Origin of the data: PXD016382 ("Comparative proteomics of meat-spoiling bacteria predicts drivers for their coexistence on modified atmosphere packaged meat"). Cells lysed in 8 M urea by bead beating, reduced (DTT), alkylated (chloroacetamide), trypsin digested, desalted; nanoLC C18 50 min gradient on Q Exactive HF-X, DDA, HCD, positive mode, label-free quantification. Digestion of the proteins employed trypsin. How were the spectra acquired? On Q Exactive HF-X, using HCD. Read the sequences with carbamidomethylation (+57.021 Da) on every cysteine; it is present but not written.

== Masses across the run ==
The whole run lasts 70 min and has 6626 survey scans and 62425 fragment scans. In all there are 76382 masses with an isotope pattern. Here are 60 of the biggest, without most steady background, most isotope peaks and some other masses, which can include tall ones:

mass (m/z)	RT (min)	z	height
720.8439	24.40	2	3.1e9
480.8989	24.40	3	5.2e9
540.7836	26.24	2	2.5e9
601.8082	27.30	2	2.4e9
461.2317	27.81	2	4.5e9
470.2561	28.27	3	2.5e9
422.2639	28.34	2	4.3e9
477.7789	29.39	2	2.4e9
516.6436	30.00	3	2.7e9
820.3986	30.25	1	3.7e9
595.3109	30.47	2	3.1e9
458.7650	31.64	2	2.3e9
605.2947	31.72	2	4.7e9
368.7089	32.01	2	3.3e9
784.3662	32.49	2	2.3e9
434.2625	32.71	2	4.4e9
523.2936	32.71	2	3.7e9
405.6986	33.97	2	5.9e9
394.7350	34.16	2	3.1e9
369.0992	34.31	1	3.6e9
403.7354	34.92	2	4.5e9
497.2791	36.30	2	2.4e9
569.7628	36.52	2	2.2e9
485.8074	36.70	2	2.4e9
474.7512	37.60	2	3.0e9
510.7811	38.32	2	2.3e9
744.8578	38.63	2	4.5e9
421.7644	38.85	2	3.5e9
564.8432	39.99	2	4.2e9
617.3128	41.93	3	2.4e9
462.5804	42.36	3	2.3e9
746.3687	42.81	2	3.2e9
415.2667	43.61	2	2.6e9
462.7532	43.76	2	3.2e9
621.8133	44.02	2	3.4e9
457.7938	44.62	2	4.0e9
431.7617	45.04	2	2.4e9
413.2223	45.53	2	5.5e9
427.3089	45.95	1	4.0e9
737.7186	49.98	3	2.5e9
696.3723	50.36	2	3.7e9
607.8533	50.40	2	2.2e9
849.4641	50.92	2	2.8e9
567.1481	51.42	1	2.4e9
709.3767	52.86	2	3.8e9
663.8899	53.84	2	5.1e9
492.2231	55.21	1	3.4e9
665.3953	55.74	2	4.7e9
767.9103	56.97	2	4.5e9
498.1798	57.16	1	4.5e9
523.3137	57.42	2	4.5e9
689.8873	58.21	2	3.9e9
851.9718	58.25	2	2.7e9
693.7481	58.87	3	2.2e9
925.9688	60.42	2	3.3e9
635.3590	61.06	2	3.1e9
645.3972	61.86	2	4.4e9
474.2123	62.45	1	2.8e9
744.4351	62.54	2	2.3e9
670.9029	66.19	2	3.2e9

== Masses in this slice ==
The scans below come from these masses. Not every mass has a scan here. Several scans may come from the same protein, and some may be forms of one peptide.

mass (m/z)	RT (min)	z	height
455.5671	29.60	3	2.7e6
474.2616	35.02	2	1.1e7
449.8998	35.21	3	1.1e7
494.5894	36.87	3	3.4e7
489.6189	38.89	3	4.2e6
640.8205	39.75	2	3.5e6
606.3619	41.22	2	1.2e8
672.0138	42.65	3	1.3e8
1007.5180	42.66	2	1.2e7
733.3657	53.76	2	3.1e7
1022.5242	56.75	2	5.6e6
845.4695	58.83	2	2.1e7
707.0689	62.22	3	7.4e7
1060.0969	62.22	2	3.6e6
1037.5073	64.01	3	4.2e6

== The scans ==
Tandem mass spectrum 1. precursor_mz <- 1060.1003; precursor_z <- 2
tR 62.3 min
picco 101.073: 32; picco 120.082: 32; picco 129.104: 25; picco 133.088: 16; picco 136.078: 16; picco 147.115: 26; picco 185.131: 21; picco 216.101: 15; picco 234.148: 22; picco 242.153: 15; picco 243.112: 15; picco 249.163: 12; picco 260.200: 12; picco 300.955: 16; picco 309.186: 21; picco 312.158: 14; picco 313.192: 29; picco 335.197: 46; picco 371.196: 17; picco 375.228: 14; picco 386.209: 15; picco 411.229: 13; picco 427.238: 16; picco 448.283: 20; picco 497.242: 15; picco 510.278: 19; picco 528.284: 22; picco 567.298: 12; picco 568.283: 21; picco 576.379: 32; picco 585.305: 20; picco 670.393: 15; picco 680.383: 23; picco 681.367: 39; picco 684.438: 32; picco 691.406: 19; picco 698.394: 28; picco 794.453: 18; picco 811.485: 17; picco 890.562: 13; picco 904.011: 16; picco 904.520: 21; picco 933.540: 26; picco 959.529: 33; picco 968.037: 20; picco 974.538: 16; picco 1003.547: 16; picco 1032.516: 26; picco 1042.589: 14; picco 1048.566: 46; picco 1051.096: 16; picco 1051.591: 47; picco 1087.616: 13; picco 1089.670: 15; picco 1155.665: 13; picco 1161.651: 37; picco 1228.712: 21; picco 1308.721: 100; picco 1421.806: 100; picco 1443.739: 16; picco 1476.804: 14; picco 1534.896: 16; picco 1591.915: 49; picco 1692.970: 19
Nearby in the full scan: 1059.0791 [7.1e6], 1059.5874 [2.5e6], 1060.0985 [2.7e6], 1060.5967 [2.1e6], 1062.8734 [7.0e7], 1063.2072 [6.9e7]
First choice: LAQNTGIIFIDEIDKITSK (99%)
Ion assignments:
ion	m/z
y12	1421.806
y11	1308.721
y14	1591.915
parent-NH3^2	1051.591
y3	335.197
y9	1048.566
b7-NH3	681.367
y10	1161.651
y17-NH3^2	959.529
immonium Q	101.073
immonium F	120.082
y5	576.379
b3	313.192
b7	698.394
y8	933.540
y1	147.115
y1-H2O	129.104
b7-H2O	680.383
y2	234.148
b5	528.284
y16^2 M+1	904.520
b6-NH3	568.283
b2	185.131
y17^2	968.037
y4	448.283
b6	585.305
b5-H2O	510.278
y6	691.406
y15	1692.970
b8-NH3	794.453
b8	811.485
y13	1534.896
y16^2	904.011
parent-H2O^2	1051.096
b4	427.238
y18^2	1003.547
NTGI internal	386.209
QN internal	243.112
NT internal	216.101
a7	670.393
b6-H2O	567.298

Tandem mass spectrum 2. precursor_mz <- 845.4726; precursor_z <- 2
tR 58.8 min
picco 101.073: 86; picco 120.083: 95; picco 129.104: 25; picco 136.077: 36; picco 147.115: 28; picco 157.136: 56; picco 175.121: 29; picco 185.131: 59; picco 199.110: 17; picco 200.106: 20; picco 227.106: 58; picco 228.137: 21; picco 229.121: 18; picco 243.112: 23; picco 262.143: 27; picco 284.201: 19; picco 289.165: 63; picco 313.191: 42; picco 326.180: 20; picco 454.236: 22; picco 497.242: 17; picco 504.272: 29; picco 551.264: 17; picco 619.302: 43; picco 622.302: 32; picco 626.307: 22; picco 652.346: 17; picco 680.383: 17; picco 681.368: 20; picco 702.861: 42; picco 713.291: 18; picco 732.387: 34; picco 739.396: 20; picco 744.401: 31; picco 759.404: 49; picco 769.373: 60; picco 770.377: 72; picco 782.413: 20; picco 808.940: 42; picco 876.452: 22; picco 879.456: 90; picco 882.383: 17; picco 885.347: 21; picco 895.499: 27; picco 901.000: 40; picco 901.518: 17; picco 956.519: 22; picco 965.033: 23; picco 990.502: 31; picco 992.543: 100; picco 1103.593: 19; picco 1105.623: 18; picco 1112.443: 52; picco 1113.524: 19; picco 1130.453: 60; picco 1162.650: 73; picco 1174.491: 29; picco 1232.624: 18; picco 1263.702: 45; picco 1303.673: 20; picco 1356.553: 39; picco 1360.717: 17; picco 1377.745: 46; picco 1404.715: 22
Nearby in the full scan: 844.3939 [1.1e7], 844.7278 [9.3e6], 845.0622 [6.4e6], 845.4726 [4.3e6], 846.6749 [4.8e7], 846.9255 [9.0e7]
Compared with scan 1, this peptide measures about 429.26 Da lighter. The peaks in common include that scan's b2, b3 and y1. Shifted by that mass: that scan's y6 to 262.143 (y2 here), y8 to 504.272 (y4 here), y9 to 619.302 (y5 here), y10 to 732.387 (y6 here), y11 to 879.456 (y7 here).
First choice: LAQNTGIIFIDEIDK (99%)
Ion assignments:
ion	m/z
y8	992.543
immonium F	120.083
y7	879.456
immonium Q	101.073
y10	1162.650
b2	185.131
a2	157.136
y12	1377.745
y11	1263.702
y5	619.302
b3	313.191
y6	732.387
y13-H2O^2	744.401
y4	504.272
y1	147.115
y2	262.143
y1-H2O	129.104
b7-NH3	681.368
GII internal	284.201
y9	1105.623
y12-NH3	1360.717
b7-H2O	680.383

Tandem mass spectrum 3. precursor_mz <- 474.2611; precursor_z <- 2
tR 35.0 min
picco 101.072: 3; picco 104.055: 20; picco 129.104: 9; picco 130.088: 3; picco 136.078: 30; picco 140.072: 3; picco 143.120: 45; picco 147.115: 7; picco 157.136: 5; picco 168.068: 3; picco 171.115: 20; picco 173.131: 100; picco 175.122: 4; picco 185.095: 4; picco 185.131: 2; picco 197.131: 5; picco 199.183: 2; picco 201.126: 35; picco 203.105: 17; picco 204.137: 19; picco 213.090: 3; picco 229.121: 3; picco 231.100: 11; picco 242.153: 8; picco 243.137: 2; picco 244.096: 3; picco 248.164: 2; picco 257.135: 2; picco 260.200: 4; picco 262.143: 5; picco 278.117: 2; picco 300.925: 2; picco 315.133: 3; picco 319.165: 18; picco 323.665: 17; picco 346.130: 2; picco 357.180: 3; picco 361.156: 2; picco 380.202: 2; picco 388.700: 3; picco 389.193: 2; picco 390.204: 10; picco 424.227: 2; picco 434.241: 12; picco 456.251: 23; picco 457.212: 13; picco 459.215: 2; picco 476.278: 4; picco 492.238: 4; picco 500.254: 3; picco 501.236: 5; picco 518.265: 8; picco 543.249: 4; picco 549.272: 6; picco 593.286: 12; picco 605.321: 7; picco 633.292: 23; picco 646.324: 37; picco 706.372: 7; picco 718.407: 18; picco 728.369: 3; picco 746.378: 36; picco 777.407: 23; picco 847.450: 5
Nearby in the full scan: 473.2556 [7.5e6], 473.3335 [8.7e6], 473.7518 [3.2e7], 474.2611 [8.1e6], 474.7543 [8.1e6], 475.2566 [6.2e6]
First choice: GIALTTEDK (99%)
Ion assignments:
ion	m/z
a2	143.120
y7	777.407
b2	171.115
y5	593.286
y1-H2O	129.104
b3	242.153
y1	147.115
y6	706.372
y2	262.143
y4	492.238
y1-NH3	130.088
y7-H2O^2	380.202

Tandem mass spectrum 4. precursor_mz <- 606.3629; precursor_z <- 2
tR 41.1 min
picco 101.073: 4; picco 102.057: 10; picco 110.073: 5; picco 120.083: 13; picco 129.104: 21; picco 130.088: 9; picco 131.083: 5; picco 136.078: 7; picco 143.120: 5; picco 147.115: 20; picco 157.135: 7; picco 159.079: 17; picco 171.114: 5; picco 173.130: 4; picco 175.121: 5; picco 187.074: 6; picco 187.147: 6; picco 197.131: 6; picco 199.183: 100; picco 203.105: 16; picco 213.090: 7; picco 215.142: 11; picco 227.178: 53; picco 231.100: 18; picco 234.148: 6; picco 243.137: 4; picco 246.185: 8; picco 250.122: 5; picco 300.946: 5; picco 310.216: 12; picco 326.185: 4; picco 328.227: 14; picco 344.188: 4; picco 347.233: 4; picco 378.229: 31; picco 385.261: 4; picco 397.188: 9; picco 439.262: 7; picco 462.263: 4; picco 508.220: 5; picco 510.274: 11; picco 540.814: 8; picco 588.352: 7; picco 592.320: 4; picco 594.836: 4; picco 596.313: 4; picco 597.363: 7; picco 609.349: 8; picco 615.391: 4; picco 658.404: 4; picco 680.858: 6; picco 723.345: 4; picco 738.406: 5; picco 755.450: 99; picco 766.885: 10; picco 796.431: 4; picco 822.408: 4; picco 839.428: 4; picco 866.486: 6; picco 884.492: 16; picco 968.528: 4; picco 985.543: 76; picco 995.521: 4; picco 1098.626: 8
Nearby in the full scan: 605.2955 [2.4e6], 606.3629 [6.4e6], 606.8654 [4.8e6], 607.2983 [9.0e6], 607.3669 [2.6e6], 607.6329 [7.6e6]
First choice: ILTEPNNALVK (99%)
Ion assignments:
ion	m/z
a2	199.183
y7	755.450
y9	985.543
b2	227.178
y7^2	378.229
y1-H2O	129.104
y1	147.115
TE internal	231.100
y8	884.492
TE-CO internal	203.105
b3	328.227
b3-H2O	310.216
LT internal	215.142
PNNAL internal	510.274
immonium E	102.057
y1-NH3	130.088
PNNA internal	397.188
y10-H2O^2	540.814
y10	1098.626
y2	246.185
b4-H2O	439.262
TE-H2O internal	213.090
y8-H2O	866.486
LT-H2O internal	197.131
LT-CO internal	187.147
LTE internal	344.188

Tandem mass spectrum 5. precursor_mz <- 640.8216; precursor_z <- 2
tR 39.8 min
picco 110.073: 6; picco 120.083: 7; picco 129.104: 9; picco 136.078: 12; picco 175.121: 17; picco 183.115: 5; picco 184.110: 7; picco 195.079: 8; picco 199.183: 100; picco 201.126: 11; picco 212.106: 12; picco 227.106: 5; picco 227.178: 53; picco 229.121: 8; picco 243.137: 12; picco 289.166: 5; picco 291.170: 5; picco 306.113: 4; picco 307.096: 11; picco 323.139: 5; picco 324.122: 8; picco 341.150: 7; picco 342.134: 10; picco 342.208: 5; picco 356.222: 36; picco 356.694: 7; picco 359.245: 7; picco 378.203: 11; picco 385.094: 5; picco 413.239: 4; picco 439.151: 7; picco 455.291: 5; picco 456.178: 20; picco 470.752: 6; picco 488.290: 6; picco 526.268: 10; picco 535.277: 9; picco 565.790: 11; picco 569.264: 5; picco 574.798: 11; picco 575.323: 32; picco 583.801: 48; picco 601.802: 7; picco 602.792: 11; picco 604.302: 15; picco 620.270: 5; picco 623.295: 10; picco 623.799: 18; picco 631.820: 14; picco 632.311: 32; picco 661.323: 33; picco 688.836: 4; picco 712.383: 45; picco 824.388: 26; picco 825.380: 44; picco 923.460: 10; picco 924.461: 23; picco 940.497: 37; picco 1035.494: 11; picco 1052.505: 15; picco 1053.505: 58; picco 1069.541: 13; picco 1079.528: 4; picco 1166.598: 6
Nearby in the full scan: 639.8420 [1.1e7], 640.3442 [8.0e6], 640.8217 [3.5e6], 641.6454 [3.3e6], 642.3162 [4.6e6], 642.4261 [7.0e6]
First choice: NPEDIHSEAIR (99%)
Ion assignments:
ion	m/z
y10^2	583.801
y6	712.383
y8	940.497
parent-NH3^2	632.311
y5	575.323
b4	456.178
y1	175.121
y9-NH3	1052.505
parent-H2O^2	631.820
y9	1069.541
b2	212.106
DI-CO internal	201.126
y10-H2O^2	574.798
y9-H2O^2	526.268
PED internal	342.134
y9^2	535.277
b3-NH3	324.122
b2-NH3	195.079
DI internal	229.121
b3	341.150
y6^2	356.694
y3	359.245
b4-NH3	439.151
a2	184.110
immonium H	110.073
y8^2	470.752
y10	1166.598
y4	488.290
PE internal	227.106
b5	569.264
b3-H2O	323.139
y7^2	413.239

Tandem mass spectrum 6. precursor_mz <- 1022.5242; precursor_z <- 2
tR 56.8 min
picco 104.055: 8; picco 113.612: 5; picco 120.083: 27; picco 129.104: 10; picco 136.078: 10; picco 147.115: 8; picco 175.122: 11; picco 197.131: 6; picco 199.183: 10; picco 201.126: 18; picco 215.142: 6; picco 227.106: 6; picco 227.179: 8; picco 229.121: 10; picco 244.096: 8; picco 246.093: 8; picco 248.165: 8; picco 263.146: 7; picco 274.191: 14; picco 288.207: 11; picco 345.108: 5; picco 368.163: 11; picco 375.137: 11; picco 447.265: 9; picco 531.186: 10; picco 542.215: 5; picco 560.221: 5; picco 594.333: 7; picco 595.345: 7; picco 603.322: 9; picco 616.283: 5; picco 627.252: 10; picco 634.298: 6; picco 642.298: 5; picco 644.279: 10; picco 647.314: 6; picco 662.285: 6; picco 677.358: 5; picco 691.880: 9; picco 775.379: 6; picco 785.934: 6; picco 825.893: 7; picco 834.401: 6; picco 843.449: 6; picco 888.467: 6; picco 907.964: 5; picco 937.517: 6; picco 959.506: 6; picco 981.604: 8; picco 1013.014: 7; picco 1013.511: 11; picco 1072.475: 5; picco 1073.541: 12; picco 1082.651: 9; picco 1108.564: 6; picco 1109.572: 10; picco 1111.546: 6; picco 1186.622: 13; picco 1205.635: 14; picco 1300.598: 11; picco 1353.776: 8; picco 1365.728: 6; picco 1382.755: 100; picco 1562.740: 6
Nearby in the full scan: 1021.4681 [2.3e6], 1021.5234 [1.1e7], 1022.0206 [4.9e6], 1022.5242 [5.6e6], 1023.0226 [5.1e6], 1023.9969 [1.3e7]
First choice: MNESSIPVLNALQNGSDVR (99%)
Ion assignments:
ion	m/z
y13	1382.755
SI internal	201.126
y2	274.191
y11	1186.622
y10	1073.541
y1	175.122
parent-H2O^2	1013.511
b3	375.137
b6-H2O	644.279
b5-H2O	531.186
y13^2	691.880
NE internal	244.096
immonium M	104.055
b2	246.093
y9	959.506
y6	647.314
y7	775.379
y13-NH3	1365.728
PV internal	197.131
b6	662.285
y8	888.467

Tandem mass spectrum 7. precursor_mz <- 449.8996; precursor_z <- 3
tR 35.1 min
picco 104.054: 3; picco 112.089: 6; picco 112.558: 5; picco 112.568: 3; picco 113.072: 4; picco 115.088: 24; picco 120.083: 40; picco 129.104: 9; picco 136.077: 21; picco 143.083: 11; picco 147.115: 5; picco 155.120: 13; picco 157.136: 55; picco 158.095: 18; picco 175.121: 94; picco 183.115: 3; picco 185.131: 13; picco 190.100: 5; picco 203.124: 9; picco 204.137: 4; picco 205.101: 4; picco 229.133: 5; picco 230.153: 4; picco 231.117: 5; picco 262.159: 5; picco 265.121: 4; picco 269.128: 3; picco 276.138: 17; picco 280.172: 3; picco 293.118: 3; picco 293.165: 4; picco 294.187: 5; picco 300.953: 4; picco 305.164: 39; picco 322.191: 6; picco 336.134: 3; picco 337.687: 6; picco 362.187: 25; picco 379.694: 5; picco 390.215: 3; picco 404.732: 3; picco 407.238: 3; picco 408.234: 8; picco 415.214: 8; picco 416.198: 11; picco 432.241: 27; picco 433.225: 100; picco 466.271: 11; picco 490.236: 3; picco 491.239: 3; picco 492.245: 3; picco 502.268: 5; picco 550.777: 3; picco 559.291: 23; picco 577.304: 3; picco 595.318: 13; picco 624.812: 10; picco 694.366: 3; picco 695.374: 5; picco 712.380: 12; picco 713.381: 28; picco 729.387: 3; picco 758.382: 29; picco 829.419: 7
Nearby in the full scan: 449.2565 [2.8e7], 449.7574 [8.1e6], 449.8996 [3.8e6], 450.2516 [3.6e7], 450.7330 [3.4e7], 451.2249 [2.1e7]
First choice: VMNLTDDRVER (99%)
Ion assignments:
ion	m/z
y1	175.121
b5	559.291
y1-NH3	158.095
y10^2	624.812
a2	203.124
y5^2	337.687
immonium R-NH3	112.089
y8^2	502.268
b2	231.117
y4^2	280.172
y9-NH3^2	550.777
immonium M	104.054

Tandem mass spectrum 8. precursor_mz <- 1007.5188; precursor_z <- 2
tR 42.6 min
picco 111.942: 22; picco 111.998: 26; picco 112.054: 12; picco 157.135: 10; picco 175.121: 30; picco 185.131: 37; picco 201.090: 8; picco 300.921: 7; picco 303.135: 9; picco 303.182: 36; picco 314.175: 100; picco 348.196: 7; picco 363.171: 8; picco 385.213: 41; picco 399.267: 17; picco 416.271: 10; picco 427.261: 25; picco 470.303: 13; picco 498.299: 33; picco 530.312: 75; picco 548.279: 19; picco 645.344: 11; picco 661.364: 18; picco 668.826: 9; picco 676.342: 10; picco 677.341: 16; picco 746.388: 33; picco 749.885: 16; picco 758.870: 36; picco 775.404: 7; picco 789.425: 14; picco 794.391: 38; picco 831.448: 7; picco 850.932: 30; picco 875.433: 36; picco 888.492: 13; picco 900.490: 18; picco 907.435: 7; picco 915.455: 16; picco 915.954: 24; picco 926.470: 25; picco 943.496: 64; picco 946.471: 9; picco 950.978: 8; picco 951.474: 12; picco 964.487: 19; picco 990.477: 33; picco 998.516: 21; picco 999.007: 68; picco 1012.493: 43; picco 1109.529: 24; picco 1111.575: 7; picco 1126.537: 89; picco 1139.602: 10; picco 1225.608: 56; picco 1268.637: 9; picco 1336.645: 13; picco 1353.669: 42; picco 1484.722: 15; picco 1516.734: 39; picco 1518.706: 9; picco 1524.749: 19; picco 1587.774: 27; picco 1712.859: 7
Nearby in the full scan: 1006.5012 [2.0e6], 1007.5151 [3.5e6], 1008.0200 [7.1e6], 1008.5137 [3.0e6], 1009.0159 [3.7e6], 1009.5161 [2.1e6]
First choice: LAEIAYQVNHETDNIGAR (99%)
Ion assignments:
ion	m/z
b3	314.175
y10	1126.537
y5	530.312
parent-NH3^2	999.007
y11	1225.608
y9	1012.493
y12	1353.669
AEIA internal	385.213
y13	1516.734
y14^2	794.391
b2	185.131
y3	303.182
y13^2	758.870
y8	875.433
b5	498.299
y7	746.388
y15^2	850.932
y1	175.121
y14	1587.774
b4	427.261
y16^2 M+1	915.954
parent-H2O^2	998.516
b6	661.364
a4	399.267
y16^2	915.455
y12^2	677.341
b13	1484.722
b7	789.425
b8	888.492
y12-NH3	1336.645
a5	470.303
y17^2 M+1	951.474
y6	645.344
a2	157.135
b12-H2O^2	676.342
y4	416.271
b10	1139.602
b11	1268.637
y12-NH3^2	668.826
y17^2	950.978
AYQ internal	363.171
AE internal	201.090
IAY internal	348.196

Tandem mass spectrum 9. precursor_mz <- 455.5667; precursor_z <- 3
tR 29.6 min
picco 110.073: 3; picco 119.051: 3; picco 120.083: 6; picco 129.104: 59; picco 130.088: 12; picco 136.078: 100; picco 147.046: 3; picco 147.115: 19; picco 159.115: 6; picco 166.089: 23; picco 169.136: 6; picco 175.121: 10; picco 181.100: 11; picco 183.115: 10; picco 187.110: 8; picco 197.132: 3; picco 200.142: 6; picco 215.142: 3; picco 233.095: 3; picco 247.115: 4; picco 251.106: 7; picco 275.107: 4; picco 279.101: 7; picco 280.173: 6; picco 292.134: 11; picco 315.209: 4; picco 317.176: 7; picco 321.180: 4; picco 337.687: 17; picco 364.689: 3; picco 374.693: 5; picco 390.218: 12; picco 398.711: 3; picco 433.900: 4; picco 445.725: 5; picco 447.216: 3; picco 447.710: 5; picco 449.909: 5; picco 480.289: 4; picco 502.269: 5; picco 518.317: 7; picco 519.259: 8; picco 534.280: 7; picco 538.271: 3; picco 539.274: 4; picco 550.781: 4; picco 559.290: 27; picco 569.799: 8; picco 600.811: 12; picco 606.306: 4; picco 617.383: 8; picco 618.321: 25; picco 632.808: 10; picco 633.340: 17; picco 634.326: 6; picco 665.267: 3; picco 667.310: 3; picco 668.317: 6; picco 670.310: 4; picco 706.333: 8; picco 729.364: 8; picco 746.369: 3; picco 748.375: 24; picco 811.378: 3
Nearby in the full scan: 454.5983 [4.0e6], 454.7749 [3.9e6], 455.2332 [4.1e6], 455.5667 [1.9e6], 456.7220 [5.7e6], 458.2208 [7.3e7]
First choice: VM[Oxidation]NLTDDRVER as its M+1 isotope (90%)
Ion assignments:
ion	m/z
y9^2	559.290
y5^2	337.687
y10-CH4SO^2	600.811
y1	175.121
y10^2	632.808
b2-CH4SO	183.115
y4^2	280.173
y8^2	502.269
y7^2	445.725
parent-CH4SO^3	433.900
b2	247.115
y9-NH3^2	550.781

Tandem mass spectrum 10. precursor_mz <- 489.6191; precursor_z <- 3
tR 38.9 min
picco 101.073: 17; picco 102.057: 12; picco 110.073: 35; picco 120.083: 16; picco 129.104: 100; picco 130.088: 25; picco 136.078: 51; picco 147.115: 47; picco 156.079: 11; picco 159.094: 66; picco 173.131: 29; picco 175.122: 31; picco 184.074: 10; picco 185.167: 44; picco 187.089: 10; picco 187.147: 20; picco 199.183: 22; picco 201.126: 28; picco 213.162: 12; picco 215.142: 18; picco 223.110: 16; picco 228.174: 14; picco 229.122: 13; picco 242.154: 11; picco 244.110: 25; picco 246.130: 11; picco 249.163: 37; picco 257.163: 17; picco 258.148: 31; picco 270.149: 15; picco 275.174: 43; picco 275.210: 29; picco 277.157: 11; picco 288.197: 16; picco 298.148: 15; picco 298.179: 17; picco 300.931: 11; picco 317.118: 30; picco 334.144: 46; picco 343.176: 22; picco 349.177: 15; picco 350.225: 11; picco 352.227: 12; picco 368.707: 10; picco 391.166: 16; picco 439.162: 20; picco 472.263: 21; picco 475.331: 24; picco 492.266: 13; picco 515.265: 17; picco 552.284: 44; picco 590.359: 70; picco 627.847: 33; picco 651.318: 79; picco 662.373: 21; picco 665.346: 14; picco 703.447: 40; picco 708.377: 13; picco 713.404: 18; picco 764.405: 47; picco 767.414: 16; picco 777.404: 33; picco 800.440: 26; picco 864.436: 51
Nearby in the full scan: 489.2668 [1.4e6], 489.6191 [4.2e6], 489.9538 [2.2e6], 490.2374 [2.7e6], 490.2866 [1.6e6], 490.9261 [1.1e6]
First choice: HVLEERVEKSLK (30%)
Ion assignments:
ion	m/z
y1-H2O	129.104
y1	147.115
y6	703.447
immonium H	110.073
y1-NH3	130.088
y4	475.331
immonium E	102.057
y6^2	352.227
b3	350.225

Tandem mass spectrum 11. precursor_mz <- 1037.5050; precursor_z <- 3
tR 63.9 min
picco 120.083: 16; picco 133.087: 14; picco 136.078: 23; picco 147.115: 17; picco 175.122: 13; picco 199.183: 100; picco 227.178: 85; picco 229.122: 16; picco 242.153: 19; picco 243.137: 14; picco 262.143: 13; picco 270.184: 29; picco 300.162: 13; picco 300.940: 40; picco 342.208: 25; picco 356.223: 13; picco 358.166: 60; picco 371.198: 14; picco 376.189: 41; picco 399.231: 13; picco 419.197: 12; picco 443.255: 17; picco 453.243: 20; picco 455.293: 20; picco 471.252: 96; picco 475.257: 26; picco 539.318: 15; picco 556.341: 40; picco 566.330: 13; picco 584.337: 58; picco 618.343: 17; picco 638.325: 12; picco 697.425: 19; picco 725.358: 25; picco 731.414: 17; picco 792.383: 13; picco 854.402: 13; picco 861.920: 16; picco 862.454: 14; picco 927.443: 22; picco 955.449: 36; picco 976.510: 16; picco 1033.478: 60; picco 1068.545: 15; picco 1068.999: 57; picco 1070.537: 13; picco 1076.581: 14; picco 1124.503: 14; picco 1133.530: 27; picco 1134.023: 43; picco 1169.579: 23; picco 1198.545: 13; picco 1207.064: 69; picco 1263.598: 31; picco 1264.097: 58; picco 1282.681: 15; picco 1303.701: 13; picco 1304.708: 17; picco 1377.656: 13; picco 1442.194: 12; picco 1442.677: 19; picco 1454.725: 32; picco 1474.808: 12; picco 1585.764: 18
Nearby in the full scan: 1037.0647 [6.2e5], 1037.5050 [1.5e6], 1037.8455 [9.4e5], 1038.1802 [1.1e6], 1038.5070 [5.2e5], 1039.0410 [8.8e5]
First choice: LLEDLLFEAPDMHMGDITITESYVNDK as its M+1 isotope (99%)
Ion assignments:
ion	m/z
a2	199.183
b4	471.252
b2	227.178
y21^2	1207.064
y18^2	1033.478
LED internal	358.166
y22^2 M+1	1264.097
b5	584.337
y19^2	1068.999
y20^2 M+1	1134.023
y3	376.189
a5	556.341
y8	955.449
y13	1454.725
y22^2	1263.598
y20^2	1133.530
y4	475.257
y6	725.358
DLL internal	342.208
immonium Y	136.078
y10	1169.579
y16^2	927.443
b4-H2O	453.243
b6	697.425
y14	1585.764
a4	443.255
y1	147.115
DL internal	229.122
y15^2	861.920
immonium F	120.083
y11	1282.681
y9	1068.545
LE internal	243.137
y2	262.143
y21-NH3^2	1198.545
b5-H2O	566.330
y7	854.402
y24^2	1377.656
b3	356.223
y5	638.325

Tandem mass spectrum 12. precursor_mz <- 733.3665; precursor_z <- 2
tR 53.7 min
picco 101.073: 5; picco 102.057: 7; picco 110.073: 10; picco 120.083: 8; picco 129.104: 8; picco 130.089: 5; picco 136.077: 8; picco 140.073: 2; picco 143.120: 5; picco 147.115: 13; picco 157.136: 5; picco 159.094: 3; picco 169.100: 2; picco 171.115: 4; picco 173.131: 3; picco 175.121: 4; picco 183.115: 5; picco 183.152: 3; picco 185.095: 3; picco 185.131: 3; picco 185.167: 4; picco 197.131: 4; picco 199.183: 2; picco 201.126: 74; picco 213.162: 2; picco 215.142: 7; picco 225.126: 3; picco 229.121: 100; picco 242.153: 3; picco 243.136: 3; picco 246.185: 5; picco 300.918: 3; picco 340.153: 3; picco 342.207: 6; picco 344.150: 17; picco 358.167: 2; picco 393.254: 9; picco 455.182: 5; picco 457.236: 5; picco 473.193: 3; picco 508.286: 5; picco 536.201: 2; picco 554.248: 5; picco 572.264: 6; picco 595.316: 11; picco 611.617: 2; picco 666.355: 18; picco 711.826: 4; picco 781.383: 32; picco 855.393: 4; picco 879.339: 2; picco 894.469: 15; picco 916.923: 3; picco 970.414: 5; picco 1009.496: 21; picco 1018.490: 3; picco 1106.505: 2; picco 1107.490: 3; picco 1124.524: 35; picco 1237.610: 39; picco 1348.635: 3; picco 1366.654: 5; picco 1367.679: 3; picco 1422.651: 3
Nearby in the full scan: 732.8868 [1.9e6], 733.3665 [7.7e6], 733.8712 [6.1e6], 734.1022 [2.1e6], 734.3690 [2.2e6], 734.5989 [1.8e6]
First choice: VELDDLDASDFVK (99%)
Ion assignments:
ion	m/z
b2	229.121
a2	201.126
y11	1237.610
y10	1124.524
y7	781.383
y9	1009.496
y6	666.355
LDD internal	344.150
y8	894.469
y1	147.115
y5	595.316
y3	393.254
immonium F	120.083
y1-H2O	129.104
EL-CO internal	215.142
immonium E	102.057
b3	342.207
b5	572.264
b5-H2O	554.248
y12	1366.654
y4	508.286
y1-NH3	130.089
y2	246.185
b4	457.236
EL-H2O internal	225.126
ELD-H2O internal	340.153
EL internal	243.136
y10-NH3	1107.490
y12-H2O	1348.635
ELDD internal	473.193
y10-H2O	1106.505
ELD internal	358.167

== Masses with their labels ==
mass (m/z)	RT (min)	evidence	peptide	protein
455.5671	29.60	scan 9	VM[Oxidation]NLTDDRVER as its M+1 isotope	Phosphomannomutase/phosphoglucomutase (A0AAW9K5Q0)
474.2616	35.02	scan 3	GIALTTEDK	Phosphomannomutase/phosphoglucomutase (A0AAW9K5Q0)
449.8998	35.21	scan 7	VMNLTDDRVER	Phosphomannomutase/phosphoglucomutase (A0AAW9K5Q0)
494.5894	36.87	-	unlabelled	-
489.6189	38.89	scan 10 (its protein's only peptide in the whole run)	HVLEERVEKSLK (only a guess)	pstB, if the peptide is right (rests on one peptide)
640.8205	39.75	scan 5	NPEDIHSEAIR	hslU
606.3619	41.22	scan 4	ILTEPNNALVK	hslU
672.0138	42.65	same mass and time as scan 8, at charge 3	LAEIAYQVNHETDNIGAR	hslU
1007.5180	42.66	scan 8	LAEIAYQVNHETDNIGAR	hslU
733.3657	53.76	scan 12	VELDDLDASDFVK	hslU
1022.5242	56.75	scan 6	MNESSIPVLNALQNGSDVR	Phosphomannomutase/phosphoglucomutase (A0AAW9K5Q0)
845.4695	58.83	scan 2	LAQNTGIIFIDEIDK	hslU
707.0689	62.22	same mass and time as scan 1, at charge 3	LAQNTGIIFIDEIDKITSK	hslU
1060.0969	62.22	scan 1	LAQNTGIIFIDEIDKITSK	hslU
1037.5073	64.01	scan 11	LLEDLLFEAPDMHMGDITITESYVNDK as its M+1 isotope	hslU

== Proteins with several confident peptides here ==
- Scans 1, 2, 4, 5, 8, 11 and 12: 7 peptides of ATP-dependent protease ATPase subunit HslU (hslU, A0AAW9K418). These scans cover residues 264-293, 358-381, 404-421 and 430-456 of its 471 residues.
- Scans 3, 6, 7 and 9: 3 peptides of Phosphomannomutase/phosphoglucomutase (RAK27_15555, A0AAW9K5Q0). These scans cover residues 1-39 of its 511 residues.